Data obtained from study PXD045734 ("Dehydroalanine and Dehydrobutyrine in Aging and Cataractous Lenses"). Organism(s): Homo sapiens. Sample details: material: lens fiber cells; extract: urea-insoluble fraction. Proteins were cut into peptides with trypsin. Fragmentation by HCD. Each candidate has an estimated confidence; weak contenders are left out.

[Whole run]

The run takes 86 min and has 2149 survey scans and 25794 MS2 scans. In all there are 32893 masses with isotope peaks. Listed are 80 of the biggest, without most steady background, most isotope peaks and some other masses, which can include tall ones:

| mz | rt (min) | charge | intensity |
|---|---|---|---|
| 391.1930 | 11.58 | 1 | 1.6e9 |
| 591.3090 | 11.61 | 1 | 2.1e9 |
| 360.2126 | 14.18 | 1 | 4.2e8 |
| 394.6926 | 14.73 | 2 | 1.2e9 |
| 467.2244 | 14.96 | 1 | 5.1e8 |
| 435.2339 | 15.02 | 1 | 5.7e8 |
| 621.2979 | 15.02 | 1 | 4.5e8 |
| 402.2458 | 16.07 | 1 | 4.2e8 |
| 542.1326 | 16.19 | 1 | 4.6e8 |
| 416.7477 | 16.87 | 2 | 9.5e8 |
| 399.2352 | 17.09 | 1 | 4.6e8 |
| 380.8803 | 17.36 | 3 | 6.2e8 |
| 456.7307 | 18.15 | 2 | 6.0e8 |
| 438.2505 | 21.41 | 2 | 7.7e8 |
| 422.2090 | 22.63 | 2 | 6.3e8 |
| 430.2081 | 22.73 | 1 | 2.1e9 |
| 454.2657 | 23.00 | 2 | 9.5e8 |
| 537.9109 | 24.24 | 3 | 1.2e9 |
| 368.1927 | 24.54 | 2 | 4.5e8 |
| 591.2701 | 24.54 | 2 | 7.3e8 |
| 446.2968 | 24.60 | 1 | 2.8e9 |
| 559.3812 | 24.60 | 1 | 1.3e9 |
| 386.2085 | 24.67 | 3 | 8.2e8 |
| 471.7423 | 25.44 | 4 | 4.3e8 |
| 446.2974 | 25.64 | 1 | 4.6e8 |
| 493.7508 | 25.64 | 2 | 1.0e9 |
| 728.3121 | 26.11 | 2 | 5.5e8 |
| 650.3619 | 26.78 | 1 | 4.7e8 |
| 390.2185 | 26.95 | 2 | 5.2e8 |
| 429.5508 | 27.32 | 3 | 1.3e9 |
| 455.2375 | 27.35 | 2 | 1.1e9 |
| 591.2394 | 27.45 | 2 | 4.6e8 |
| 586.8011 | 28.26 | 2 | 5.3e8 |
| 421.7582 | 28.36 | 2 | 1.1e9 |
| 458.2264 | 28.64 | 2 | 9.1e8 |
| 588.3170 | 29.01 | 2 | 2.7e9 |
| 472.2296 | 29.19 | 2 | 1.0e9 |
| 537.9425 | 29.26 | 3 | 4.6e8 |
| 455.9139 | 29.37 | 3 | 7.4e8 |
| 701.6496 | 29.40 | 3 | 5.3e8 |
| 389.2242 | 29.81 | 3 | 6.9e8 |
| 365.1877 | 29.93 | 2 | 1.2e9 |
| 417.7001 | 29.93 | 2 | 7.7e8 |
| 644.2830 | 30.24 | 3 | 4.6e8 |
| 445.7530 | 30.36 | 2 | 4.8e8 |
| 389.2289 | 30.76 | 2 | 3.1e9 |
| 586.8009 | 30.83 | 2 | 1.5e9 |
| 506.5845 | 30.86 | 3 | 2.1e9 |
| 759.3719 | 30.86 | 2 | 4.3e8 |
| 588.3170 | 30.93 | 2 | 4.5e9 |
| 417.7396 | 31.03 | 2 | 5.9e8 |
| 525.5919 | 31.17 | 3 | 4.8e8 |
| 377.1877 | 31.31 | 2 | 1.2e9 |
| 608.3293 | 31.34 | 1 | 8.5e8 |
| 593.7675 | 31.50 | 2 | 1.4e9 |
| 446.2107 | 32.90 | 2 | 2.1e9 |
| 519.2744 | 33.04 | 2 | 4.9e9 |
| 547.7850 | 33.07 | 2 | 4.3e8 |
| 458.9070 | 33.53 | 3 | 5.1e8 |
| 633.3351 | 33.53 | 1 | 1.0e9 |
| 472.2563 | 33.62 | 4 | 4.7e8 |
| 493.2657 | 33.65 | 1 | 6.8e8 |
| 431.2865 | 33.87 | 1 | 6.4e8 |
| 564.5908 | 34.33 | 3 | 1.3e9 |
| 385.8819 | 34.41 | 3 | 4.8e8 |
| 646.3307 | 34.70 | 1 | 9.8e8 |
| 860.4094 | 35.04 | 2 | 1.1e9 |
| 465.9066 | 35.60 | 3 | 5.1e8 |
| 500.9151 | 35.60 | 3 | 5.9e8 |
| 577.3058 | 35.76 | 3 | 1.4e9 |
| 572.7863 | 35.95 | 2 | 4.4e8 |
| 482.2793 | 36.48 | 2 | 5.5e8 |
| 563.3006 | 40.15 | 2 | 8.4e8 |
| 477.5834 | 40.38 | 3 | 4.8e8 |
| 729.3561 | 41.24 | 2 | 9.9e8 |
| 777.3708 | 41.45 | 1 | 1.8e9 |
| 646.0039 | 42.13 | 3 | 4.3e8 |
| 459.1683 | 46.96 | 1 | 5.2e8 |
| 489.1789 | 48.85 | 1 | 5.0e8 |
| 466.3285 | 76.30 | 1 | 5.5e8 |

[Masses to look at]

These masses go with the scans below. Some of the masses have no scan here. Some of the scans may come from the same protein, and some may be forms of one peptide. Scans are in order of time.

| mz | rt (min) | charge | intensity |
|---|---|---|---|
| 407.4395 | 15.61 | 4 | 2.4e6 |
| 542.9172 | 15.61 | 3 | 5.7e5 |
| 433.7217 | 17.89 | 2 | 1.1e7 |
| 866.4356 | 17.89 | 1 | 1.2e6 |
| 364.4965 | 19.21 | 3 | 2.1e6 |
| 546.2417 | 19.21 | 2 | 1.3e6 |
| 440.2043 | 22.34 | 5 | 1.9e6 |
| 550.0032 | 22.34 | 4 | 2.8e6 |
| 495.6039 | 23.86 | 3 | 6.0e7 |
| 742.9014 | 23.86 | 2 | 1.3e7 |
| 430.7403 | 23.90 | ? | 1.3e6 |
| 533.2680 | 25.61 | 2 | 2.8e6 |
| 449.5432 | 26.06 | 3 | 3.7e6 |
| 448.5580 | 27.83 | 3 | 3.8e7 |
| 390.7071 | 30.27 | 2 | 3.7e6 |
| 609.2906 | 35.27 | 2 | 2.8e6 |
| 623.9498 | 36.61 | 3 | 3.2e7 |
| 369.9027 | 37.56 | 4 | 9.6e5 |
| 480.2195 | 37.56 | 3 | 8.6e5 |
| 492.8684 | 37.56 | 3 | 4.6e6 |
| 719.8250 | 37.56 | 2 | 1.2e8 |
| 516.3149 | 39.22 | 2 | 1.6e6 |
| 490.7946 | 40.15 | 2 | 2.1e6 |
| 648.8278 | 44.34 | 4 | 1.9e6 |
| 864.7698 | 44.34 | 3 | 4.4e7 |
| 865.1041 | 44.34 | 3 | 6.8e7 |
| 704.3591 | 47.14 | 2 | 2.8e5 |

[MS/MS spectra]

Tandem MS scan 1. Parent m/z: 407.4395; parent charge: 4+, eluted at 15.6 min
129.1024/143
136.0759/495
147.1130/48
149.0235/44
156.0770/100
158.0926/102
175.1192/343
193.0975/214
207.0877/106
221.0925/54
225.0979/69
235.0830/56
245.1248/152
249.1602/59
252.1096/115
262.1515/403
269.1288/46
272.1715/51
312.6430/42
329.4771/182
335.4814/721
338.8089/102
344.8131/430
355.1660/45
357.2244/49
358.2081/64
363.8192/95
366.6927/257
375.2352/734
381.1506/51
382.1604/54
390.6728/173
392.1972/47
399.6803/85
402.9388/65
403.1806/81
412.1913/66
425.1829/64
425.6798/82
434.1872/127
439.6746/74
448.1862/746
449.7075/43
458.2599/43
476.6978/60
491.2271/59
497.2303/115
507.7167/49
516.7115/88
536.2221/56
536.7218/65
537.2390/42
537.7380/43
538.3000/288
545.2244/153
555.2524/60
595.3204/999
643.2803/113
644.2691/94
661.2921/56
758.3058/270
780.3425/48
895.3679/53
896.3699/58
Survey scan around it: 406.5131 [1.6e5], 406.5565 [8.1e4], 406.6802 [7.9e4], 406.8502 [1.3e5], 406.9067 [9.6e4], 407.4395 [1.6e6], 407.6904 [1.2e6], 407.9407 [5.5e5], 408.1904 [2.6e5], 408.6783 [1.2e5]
Ranked matches:
1) HNERQDDHGYISR (confident)
Source protein: Alpha-crystallin A chain (CRYAA, P02489)
Peak identities: 136.08 Imm-Y, 158.09 y1-NH3, 175.12 y1, 193.10 int(GY-CO), 221.09 int(GY), 235.08 b2-NH3, 245.12 y2-NH3, 252.11 b2, 262.15 y2, 269.13 b4^2, 344.81 b8^3, 357.22 y3-H2O, 358.21 y3-NH3, 363.82 b9^3, 366.69 y6^2, 375.24 y3, 381.15 b3, 382.16 b6-NH3^2, 390.67 b6^2, 402.94 p-H2O^4, 403.18 p-NH3^4, 439.67 b7-NH3^2, 448.19 b7^2, 497.23 y12^3, 507.72 b8-H2O^2, 516.71 b8^2, 536.22 b9-H2O^2, 536.72 b9-H2O^2 13C, 537.24 y9-NH3^2, 537.74 y9-NH3^2 13C, 538.30 y4, 545.22 b9^2, 595.32 y5, 780.34 b6, 895.37 b7, 896.37 b7 13C

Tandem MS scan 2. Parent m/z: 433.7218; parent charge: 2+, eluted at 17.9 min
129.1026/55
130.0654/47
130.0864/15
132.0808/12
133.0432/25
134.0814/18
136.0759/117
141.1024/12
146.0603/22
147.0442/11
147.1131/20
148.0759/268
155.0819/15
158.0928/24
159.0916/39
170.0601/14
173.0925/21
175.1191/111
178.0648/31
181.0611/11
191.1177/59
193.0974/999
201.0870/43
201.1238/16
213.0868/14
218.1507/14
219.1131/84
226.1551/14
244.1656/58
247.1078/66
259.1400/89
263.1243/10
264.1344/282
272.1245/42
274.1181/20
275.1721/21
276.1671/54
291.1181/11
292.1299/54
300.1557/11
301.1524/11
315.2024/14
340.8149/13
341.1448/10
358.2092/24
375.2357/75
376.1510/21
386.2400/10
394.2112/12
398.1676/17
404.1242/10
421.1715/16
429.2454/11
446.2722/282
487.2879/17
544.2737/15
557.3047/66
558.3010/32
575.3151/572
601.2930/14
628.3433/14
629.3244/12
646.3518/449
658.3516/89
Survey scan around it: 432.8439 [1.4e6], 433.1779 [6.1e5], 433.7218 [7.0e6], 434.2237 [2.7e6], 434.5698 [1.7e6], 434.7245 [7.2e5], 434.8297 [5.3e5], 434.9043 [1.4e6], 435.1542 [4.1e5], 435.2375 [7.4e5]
Ranked matches:
1) (cam)-YAEAVTR (probable)
Source protein: Phosphoglycerate kinase 1 (PGK1, P00558)
Peak identities: 136.08 Imm-Y, 158.09 y1-NH3, 173.09 int(AE-CO), 175.12 y1, 193.10 a1, 201.09 int(AE), 201.12 int(VT), 259.14 y2-NH3, 264.13 a2, 272.12 int(AEA), 274.12 b2-H2O, 276.17 y2, 292.13 b2, 300.16 int(EAV), 358.21 y3-NH3, 375.24 y3, 421.17 b3, 429.25 y4-NH3, 446.27 y4, 557.30 y5-H2O, 575.32 y5, 628.34 y6-H2O, 629.32 y6-NH3, 646.35 y6

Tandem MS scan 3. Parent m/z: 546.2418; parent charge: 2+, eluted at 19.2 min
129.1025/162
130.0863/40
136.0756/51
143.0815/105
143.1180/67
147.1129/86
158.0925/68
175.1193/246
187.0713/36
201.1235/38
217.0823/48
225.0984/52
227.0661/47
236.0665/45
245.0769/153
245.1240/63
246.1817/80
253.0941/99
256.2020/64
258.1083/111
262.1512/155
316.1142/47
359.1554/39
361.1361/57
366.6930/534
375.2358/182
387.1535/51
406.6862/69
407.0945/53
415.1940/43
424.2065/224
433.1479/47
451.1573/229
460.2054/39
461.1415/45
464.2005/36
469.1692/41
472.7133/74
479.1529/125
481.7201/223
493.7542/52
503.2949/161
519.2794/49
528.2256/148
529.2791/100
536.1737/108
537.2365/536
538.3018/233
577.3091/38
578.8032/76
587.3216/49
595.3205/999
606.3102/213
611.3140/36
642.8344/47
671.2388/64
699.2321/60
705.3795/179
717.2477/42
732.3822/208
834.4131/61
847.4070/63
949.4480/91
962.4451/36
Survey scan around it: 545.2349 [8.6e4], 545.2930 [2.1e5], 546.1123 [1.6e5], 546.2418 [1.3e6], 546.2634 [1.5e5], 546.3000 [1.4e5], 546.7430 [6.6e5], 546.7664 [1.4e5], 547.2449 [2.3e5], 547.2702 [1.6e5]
Compared with scan 1, this peptide measures about 535.26 Da lighter. Recurring here: that scan's y1, y2, y3, y4, y5 and y6^2. Moved by the same mass: scan 1's b6 to 245.08 (b2 here).
Ranked matches:
1) Q(deam)DDHGYISR (confident)
Source protein: Alpha-crystallin A chain (CRYAA, P02489)
Peak identities: 136.08 Imm-Y, 158.09 y1-NH3, 175.12 y1, 201.12 int(IS), 217.08 a2, 225.10 int(DH-CO), 227.07 b2-H2O, 245.08 b2, 245.12 y2-NH3, 253.09 int(DH), 262.15 y2, 366.69 y6^2, 375.24 y3, 424.21 y7^2, 472.71 y8-H2O^2, 479.15 b4-H2O, 481.72 y8^2, 536.17 b5-H2O, 537.24 p-H2O^2, 538.30 y4, 577.31 y5-H2O, 595.32 y5, 699.23 b6-H2O, 717.25 b6, 732.38 y6, 847.41 y7

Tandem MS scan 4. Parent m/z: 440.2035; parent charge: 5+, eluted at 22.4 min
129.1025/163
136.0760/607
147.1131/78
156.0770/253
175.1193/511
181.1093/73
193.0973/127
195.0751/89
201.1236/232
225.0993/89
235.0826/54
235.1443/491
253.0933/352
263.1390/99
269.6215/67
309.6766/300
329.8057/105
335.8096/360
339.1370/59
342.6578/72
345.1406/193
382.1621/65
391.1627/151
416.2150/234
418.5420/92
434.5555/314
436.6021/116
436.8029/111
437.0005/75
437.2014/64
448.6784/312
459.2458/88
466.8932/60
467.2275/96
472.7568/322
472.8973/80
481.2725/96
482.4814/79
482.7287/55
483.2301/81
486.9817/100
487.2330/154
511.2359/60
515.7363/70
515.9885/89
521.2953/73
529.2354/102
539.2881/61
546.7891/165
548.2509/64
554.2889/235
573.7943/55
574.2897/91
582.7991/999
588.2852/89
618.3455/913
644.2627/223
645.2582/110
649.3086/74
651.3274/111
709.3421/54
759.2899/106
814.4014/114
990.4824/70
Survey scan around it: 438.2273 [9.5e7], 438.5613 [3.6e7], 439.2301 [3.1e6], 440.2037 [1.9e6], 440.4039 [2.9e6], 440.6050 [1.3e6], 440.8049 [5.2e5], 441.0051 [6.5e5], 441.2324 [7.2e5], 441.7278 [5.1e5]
Ranked matches:
1) HN(deam)ERQDDHGYISREFHR (probable)
Source protein: Alpha-crystallin A chain (CRYAA, P02489)
Peak identities: 136.08 Imm-Y, 175.12 y1, 201.12 int(IS), 225.10 a2, 235.08 b2-H2O, 253.09 b2, 269.62 b4^2, 345.14 b8^3, 382.16 b6-H2O^2, 391.16 b6^2, 416.22 y6^2, 434.56 y10^3, 436.60 p-H2O^5, 436.80 p-NH3^5, 437.00 p-NH3^5 13C, 437.20 p-NH3^5 13C2, 448.68 b7^2, 459.25 y3, 472.76 y7^2, 472.90 y11^3, 511.24 y12^3, 529.24 int(N(deam)ERQ), 554.29 y8^2, 573.79 y9-H2O^2, 574.29 y9-NH3^2, 582.80 y9^2, 588.29 y4, 651.33 y10^2, 814.40 y6-NH3

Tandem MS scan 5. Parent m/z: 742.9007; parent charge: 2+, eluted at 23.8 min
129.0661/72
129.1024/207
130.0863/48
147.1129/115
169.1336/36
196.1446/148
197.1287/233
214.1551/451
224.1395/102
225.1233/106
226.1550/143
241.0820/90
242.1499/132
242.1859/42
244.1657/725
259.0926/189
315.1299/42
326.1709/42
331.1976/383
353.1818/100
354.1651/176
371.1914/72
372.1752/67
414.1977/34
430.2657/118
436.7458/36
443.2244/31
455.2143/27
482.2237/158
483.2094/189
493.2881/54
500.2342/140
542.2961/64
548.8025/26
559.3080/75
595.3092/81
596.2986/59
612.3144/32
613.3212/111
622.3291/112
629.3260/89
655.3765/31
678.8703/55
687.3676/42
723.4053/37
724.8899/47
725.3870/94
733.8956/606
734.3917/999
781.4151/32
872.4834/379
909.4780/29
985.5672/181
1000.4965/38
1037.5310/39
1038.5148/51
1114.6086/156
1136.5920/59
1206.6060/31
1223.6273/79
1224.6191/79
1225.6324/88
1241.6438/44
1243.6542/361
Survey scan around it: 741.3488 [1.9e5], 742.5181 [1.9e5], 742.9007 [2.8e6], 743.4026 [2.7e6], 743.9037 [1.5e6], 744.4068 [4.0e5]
Ranked matches:
1) QIEELKGQEVSPK (confident)
Source protein: Ubiquitin carboxyl-terminal hydrolase isozyme L1 (UCHL1, P09936)
Peak identities: 129.10 y1-H2O, 130.09 y1-NH3, 147.11 y1, 214.16 a2, 224.14 b2-H2O, 225.12 b2-NH3, 226.16 y2-H2O, 241.08 int(EE-H2O), 242.15 b2, 242.19 int(LK), 244.17 y2, 259.09 int(EE), 315.13 int(GQE), 331.20 y3, 353.18 b3-H2O, 354.17 b3-NH3, 371.19 b3, 372.18 int(IEE), 414.20 int(GQEV), 430.27 y4, 436.75 y8^2, 443.22 int(KGQE), 482.22 b4-H2O, 483.21 b4-NH3, 493.29 y9^2, 500.23 b4, 548.80 y10-H2O^2, 559.31 y5, 595.31 b5-H2O, 596.30 b5-NH3, 612.31 b11-H2O^2, 613.32 b5, 622.33 y11^2, 678.87 y12^2, 687.37 y6, 723.41 b6-H2O, 733.90 p-H2O^2, 734.39 p-NH3^2, 781.42 b7-NH3, 872.48 y8, 985.57 y9, 1037.53 b9-H2O, 1038.51 b9-NH3, 1114.61 y10, 1136.59 b10-H2O, 1223.63 b11-H2O, 1224.62 b11-NH3, 1225.63 y11-H2O, 1241.64 b11, 1243.65 y11

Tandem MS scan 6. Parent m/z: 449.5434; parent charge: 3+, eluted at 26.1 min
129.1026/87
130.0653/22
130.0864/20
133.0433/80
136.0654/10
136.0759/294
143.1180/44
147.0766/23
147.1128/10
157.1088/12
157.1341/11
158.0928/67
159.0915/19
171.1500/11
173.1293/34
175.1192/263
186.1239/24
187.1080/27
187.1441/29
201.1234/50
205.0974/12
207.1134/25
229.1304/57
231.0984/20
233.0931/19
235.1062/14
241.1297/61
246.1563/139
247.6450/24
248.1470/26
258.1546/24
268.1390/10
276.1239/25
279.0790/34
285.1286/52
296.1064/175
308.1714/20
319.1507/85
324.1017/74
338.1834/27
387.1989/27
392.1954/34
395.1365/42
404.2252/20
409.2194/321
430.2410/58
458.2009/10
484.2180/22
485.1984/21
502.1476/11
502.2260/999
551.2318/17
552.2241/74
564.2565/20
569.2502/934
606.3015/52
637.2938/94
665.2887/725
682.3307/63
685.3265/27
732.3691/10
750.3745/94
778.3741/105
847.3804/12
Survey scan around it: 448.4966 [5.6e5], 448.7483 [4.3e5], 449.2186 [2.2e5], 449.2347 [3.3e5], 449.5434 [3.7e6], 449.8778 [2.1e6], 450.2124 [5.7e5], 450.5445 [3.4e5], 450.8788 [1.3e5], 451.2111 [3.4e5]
Ranked matches:
1) TREDYIC(cam)YAR (confident)
Source protein: Neuronal cell adhesion molecule (NRCAM, Q92823)
Peak identities: 133.04 Imm-C(cam), 136.08 Imm-Y, 157.11 y1-H2O, 158.09 y1-NH3, 175.12 y1, 207.11 int(YA-CO), 229.13 y2-NH3, 235.11 int(YA), 241.13 b2-NH3, 246.16 y2, 258.15 b2, 285.13 y4^2, 296.11 int(C(cam)Y-CO), 324.10 int(C(cam)Y), 387.20 b3, 392.20 y3-NH3, 395.14 int(C(cam)YA), 409.22 y3, 484.22 b4-H2O, 485.20 b4-NH3, 502.23 b4, 551.23 b8^2, 552.22 y4-NH3, 569.25 y4, 637.29 a5, 665.29 b5, 682.33 y5, 750.37 a6, 778.37 b6

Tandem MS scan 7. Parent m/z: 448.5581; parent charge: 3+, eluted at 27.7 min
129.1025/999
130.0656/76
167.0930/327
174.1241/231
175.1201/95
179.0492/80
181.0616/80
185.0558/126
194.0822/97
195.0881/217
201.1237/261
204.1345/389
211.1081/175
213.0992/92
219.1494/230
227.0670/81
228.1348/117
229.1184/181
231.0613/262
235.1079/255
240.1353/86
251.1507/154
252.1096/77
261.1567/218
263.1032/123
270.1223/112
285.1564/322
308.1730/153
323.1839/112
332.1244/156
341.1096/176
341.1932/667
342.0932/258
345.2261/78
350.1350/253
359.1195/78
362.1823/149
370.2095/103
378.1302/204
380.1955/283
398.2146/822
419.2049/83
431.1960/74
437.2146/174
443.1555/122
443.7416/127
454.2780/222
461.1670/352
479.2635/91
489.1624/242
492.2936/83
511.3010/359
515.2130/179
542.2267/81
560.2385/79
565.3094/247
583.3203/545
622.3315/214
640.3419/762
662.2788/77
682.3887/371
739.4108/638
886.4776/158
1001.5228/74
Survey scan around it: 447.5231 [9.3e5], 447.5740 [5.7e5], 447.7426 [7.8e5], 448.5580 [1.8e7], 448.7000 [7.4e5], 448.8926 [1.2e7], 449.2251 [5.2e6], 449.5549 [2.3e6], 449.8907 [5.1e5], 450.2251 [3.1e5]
Ranked matches: unidentified

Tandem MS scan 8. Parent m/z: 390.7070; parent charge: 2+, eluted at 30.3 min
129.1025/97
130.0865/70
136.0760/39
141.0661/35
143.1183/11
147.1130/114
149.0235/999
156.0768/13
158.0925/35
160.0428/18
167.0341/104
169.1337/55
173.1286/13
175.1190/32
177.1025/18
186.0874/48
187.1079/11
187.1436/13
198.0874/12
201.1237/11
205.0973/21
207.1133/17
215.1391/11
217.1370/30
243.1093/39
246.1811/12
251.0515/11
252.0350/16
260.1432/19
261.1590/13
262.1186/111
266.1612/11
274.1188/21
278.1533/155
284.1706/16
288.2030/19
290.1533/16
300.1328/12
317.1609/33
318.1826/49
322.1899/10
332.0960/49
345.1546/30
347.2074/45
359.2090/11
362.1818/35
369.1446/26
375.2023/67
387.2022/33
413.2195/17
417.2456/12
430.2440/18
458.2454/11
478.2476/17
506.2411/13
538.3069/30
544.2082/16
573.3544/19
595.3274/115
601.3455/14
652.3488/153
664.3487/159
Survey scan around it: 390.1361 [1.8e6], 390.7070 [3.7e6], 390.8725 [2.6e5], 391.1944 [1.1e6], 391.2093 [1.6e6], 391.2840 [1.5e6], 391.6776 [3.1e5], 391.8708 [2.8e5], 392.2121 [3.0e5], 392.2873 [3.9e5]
Ranked matches:
1) (cam)-AGGFLMK (probable)
Source protein: Phosphoglycerate kinase 1 (PGK1, P00558)
Peak identities: 129.10 y1-H2O, 130.09 y1-NH3, 147.11 y1, 158.09 a2, 186.09 b2, 243.11 b3, 260.14 y2-H2O, 262.12 int(GGF), 278.15 y2, 318.18 int(GFL), 375.20 int(GGFL), 538.31 y4, 595.33 y5, 652.35 y6

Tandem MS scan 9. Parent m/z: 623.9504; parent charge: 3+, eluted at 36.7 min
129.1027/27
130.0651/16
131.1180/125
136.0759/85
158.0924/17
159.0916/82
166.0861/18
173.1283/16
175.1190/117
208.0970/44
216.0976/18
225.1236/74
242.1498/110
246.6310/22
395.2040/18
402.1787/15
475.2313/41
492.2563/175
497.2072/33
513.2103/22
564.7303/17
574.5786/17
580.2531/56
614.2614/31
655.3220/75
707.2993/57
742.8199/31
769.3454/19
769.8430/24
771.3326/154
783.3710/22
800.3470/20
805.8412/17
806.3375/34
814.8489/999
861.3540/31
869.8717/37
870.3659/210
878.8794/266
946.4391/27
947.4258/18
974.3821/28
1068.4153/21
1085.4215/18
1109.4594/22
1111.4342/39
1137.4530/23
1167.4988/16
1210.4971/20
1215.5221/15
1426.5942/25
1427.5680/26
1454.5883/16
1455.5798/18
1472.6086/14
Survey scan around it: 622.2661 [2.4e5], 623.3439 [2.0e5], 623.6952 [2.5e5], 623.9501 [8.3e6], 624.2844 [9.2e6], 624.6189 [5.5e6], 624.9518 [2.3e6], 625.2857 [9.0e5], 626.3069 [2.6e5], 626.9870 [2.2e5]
Ranked matches: no confident match

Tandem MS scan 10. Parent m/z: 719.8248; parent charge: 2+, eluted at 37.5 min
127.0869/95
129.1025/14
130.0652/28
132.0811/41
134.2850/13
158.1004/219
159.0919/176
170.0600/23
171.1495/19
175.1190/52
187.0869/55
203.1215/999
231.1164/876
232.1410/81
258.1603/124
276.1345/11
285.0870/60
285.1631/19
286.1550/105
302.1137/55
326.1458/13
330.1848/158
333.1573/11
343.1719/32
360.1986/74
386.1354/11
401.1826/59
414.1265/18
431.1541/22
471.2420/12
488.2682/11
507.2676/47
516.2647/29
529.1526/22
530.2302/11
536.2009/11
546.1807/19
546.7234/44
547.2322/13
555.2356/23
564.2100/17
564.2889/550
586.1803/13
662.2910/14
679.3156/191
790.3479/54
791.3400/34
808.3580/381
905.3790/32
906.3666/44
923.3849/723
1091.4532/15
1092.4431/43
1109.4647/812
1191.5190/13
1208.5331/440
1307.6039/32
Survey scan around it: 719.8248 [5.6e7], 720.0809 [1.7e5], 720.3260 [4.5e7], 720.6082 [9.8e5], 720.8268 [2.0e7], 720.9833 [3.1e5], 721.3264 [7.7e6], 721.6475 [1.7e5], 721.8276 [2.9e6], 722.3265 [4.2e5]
Ranked matches:
1) MVVWDEDGFQGR (confident)
Source protein: Beta-crystallin A4 (CRYBA4, P53673)
Peak identities: 159.09 Imm-W, 175.12 y1, 203.12 a2, 231.12 b2, 232.14 y2, 258.16 int(VW-CO), 276.13 int(FQ), 286.16 int(VW), 302.11 int(WD), 330.18 b3, 333.16 int(GFQ), 343.17 y3-NH3, 360.20 y3, 401.18 int(VWD), 431.15 int(WDE), 488.27 a4, 507.27 y4, 516.26 b4, 546.18 int(WDED), 546.72 y9-NH3^2, 555.24 y9^2, 564.29 y5, 662.29 y6-NH3, 679.32 y6, 790.35 y7-H2O, 808.36 y7, 905.38 y8-H2O, 906.37 y8-NH3, 923.38 y8, 1091.45 y9-H2O, 1092.44 y9-NH3, 1109.46 y9, 1208.53 y10, 1307.60 y11

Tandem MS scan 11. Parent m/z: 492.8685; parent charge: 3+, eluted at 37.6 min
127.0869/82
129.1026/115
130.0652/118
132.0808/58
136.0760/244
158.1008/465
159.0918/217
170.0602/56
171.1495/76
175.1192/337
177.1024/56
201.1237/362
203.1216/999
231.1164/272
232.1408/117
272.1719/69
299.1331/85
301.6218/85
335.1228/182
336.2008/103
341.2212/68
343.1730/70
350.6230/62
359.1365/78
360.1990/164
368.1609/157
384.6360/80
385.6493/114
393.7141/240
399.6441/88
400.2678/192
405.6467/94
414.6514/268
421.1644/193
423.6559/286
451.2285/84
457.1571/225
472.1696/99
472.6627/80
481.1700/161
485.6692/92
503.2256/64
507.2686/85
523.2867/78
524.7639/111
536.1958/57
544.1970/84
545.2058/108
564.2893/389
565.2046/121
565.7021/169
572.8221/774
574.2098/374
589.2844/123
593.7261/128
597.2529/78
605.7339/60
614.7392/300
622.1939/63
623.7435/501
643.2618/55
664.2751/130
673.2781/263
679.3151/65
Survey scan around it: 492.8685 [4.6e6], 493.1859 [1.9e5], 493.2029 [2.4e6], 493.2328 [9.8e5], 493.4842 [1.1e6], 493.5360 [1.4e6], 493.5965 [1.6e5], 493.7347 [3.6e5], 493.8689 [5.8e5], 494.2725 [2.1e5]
Against scan 10, this peptide measures about 37.95 Da heavier. Shared peaks include scan 10's b2, y1, y2, y3, y4, y5 and y6. Shifted by that mass, divided by the ion's charge: scan 10's y9^2 to 574.21.
Ranked matches:
1) MVVWDEDGFQGR with a calcium ion in place of two protons (+37.947 Da); the site is not settled (probable)
Source protein: Beta-crystallin A4 (CRYBA4, P53673)
Peak identities: 159.09 Imm-W, 175.12 y1, 203.12 a2, 231.12 b2, 232.14 y2, 343.17 y3-NH3, 360.20 y3, 472.17 y8-H2O^2, 481.17 y8^2, 507.27 y4, 564.29 y5, 565.20 y9-H2O^2, 565.70 y9-NH3^2, 574.21 y9^2, 614.74 y10-H2O^2, 623.74 y10^2, 664.28 y11-H2O^2, 673.28 y11^2, 679.32 y6

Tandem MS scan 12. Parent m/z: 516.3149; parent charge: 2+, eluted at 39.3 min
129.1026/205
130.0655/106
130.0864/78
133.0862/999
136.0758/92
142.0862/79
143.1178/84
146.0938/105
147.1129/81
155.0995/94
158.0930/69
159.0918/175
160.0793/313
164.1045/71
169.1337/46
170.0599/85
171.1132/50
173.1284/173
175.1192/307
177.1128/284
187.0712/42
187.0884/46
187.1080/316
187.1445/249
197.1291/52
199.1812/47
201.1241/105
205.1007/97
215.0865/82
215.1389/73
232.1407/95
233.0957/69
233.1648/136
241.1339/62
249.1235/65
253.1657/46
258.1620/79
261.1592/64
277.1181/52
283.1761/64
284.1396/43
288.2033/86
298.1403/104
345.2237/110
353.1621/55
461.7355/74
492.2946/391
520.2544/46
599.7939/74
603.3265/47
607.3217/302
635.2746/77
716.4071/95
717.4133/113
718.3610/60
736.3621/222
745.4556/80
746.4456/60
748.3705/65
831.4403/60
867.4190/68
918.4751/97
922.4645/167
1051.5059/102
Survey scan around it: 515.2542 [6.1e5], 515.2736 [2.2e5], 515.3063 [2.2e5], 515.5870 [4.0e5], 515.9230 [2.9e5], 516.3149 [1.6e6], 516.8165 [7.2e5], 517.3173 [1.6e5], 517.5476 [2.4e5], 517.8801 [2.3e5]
Ranked matches: no reliable match

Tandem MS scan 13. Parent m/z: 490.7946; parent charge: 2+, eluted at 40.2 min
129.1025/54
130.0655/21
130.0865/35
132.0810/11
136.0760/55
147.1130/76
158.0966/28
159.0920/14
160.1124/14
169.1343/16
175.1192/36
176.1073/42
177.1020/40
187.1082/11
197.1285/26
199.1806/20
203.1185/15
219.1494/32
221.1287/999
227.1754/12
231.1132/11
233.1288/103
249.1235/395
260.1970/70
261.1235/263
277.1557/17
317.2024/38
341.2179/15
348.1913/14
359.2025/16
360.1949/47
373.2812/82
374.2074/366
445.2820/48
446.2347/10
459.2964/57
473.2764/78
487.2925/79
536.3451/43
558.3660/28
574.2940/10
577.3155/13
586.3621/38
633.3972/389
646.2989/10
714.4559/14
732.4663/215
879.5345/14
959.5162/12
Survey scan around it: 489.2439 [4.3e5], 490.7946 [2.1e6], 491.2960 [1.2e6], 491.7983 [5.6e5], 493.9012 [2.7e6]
Ranked matches:
1) TFVPYLIK (confident)
Source protein: Neuronal cell adhesion molecule (NRCAM, Q92823)
Peak identities: 129.10 y1-H2O, 130.09 y1-NH3, 136.08 Imm-Y, 147.11 y1, 169.13 int(VP-CO), 197.13 int(VP), 199.18 int(LI-CO), 221.13 a2, 227.18 int(LI), 231.11 b2-H2O, 233.13 int(PY-CO), 249.12 b2, 260.20 y2, 261.12 int(PY), 277.16 int(YL), 317.20 y5^2, 348.19 b3, 360.19 int(VPY), 373.28 y3, 374.21 int(PYL), 473.28 int(VPYL), 487.29 int(PYLI), 536.35 y4, 633.40 y5, 732.47 y6, 879.53 y7

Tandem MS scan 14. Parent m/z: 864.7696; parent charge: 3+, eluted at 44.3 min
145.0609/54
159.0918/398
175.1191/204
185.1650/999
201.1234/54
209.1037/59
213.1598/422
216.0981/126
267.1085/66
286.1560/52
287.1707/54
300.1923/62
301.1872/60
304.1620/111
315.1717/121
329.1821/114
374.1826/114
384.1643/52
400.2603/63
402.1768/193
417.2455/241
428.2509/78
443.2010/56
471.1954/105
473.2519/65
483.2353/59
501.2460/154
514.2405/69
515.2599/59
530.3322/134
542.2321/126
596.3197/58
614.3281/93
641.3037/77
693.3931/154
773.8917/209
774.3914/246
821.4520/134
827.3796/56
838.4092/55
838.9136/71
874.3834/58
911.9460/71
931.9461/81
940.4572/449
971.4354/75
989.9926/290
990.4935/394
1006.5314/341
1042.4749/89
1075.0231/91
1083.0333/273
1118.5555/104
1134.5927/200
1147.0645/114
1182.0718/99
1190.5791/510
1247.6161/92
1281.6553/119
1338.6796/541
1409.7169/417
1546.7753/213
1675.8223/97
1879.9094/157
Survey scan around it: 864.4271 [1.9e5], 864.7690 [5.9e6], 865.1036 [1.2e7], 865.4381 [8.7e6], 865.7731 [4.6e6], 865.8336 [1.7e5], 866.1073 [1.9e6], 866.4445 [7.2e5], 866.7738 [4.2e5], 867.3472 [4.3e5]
Ranked matches:
1) VLSGAWVGFEHAGFQGQQYILER (confident)
Source protein: Beta-crystallin A4 (CRYBA4, P53673)
Peak identities: 145.06 int(SG), 159.09 Imm-W, 175.12 y1, 185.17 a2, 201.12 int(LS), 209.10 int(HA), 213.16 b2, 216.10 int(SGA), 267.11 int(EH), 286.16 int(WV), 300.19 b3, 304.16 y2, 329.18 int(LSGA), 402.18 int(SGAW), 417.25 y3, 428.25 b5, 471.20 int(GFEH), 530.33 y4, 596.32 b6-H2O, 614.33 b6, 693.39 y5, 773.89 y13^2, 774.39 y13^2 13C, 821.45 y6, 838.41 y14^2, 838.91 y14^2 13C, 911.95 y15^2, 931.95 y16-NH3^2, 940.46 y16^2, 989.99 y17^2, 990.49 y17^2 13C, 1006.53 y8, 1083.03 y18^2, 1118.56 y19^2, 1134.59 y9, 1147.06 y20^2, 1182.07 y21-NH3^2, 1190.58 y21^2, 1281.66 y10, 1338.68 y11, 1409.72 y12, 1546.78 y13, 1675.82 y14, 1879.91 y16

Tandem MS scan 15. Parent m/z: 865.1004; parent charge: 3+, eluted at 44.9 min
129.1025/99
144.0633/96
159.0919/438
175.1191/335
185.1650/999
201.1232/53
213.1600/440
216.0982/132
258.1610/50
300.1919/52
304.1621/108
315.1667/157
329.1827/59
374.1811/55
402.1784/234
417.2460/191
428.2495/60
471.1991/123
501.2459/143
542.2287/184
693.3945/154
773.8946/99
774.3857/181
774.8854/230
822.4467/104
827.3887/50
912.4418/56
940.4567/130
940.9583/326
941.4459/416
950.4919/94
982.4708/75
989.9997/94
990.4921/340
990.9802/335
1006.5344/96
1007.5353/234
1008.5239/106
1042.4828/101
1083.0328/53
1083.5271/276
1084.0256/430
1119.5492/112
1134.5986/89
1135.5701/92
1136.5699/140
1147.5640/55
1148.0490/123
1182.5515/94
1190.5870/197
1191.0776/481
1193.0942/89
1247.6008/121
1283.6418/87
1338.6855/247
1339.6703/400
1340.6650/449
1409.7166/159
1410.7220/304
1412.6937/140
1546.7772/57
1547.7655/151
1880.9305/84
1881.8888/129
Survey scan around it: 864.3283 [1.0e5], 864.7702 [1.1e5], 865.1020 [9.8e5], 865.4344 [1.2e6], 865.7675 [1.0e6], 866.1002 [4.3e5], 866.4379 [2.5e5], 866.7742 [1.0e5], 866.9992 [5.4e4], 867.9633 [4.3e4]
Compared with scan 14, this peptide measures about 0.99 Da heavier. Shared peaks include scan 14's b2, b3, b5, y1, y2, y3 and y5. Shifted by that mass: that scan's y6 to 822.45, y8 to 1007.54, y9 to 1135.57, y11 to 1339.67, y12 to 1410.72.
Ranked matches:
1) VLSGAWVGFEHAGFQGQQ(deam)YILER (probable)
2) VLSGAWVGFEHAGFQGQ(deam)QYILER (unlikely)
Source protein: Beta-crystallin A4 (CRYBA4, P53673)
Peak identities (top candidate): 159.09 Imm-W, 175.12 y1, 185.17 a2, 201.12 int(LS), 213.16 b2, 216.10 int(SGA), 300.19 b3, 304.16 y2, 329.18 int(LSGA), 402.18 int(SGAW), 417.25 y3, 428.25 b5, 471.20 int(GFEH), 693.39 y5, 774.39 y13^2, 774.89 y13^2 13C, 822.45 y6, 912.44 y15^2, 940.96 y16^2, 950.49 y7, 990.49 y17^2, 1007.54 y8, 1083.53 y18^2, 1084.03 y18^2 13C, 1135.57 y9, 1136.57 b21-H2O^2, 1147.56 y20^2, 1182.55 y21-NH3^2, 1191.08 y21^2, 1247.60 y22^2, 1339.67 y11, 1340.67 y11 13C, 1410.72 y12, 1547.77 y13

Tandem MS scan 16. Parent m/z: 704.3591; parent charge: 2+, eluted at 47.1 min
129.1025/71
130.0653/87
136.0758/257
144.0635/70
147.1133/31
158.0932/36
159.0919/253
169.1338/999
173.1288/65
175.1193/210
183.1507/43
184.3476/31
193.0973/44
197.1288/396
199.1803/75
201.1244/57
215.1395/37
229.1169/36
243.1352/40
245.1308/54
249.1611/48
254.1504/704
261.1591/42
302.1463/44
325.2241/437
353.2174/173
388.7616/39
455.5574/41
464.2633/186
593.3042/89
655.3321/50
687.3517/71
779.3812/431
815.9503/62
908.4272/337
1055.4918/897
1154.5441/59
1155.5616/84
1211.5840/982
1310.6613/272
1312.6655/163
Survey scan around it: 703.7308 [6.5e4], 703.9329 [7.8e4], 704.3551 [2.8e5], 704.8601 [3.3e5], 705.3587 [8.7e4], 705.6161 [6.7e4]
Ranked matches:
1) PVGVFEWEAFAR (confident)
Source protein: Phosphoglycerate kinase 1 (PGK1, P00558)
Peak identities: 158.09 y1-NH3, 159.09 Imm-W, 169.13 a2, 175.12 y1, 197.13 b2, 254.15 b3, 325.22 a4, 353.22 b4, 464.26 y4, 593.30 y5, 779.38 y6, 908.43 y7, 1055.49 y8, 1211.58 y10, 1310.66 y11

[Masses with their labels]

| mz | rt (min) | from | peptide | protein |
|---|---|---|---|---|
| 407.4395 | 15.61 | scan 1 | HNERQDDHGYISR | CRYAA |
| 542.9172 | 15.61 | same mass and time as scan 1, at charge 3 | HNERQDDHGYISR | CRYAA |
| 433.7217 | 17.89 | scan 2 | (cam)-YAEAVTR | PGK1 |
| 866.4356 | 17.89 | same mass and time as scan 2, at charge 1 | (cam)-YAEAVTR | PGK1 |
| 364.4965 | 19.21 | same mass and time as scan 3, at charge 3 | Q(deam)DDHGYISR | CRYAA |
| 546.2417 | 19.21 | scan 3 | Q(deam)DDHGYISR | CRYAA |
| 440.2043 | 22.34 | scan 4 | HN(deam)ERQDDHGYISREFHR | CRYAA |
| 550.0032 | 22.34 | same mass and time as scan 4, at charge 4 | HN(deam)ERQDDHGYISREFHR | CRYAA |
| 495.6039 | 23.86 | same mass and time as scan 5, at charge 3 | QIEELKGQEVSPK | UCHL1 |
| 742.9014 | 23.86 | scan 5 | QIEELKGQEVSPK | UCHL1 |
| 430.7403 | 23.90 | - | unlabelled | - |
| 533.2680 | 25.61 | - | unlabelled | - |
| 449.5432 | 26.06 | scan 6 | TREDYIC(cam)YAR | NRCAM |
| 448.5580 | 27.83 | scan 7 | unlabelled | - |
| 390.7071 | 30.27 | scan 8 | (cam)-AGGFLMK | PGK1 |
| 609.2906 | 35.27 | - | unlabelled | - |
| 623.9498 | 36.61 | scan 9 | unlabelled | - |
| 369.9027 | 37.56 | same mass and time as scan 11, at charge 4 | MVVWDEDGFQGR with a calcium ion in place of two protons (+37.947 Da) (unlocalised) | CRYBA4 |
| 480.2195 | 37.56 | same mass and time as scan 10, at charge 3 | MVVWDEDGFQGR | CRYBA4 |
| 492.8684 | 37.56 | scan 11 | MVVWDEDGFQGR plus a calcium ion in place of two protons (+37.947 Da), site not determined | CRYBA4 |
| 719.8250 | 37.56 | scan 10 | MVVWDEDGFQGR | CRYBA4 |
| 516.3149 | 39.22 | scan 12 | unlabelled | - |
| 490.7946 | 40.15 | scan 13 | TFVPYLIK | NRCAM |
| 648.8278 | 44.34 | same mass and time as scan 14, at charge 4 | VLSGAWVGFEHAGFQGQQYILER | CRYBA4 |
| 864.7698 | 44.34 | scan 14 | VLSGAWVGFEHAGFQGQQYILER | CRYBA4 |
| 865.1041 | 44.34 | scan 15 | VLSGAWVGFEHAGFQGQQ(deam)YILER (site uncertain) | CRYBA4 |
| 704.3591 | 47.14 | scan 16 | PVGVFEWEAFAR | PGK1 |

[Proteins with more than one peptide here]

- Scans 1, 3 and 4: 3 peptides of Alpha-crystallin A chain (CRYAA, P02489). These scans cover residues 100-116 of its 173 residues.
- Scans 2, 8 and 16: 3 peptides of Phosphoglycerate kinase 1 (PGK1, P00558). These scans cover residues 185-191, 324-330 and 339-350 of its 417 residues.
- Scans 6 and 13: 2 peptides of Neuronal cell adhesion molecule (NRCAM, Q92823). These scans cover residues 212-221 and 813-820 of its 1304 residues.
- Scans 10, 11, 14 and 15: 2 peptides of Beta-crystallin A4 (CRYBA4, P53673). These scans cover residues 14-25 and 49-71 of its 196 residues.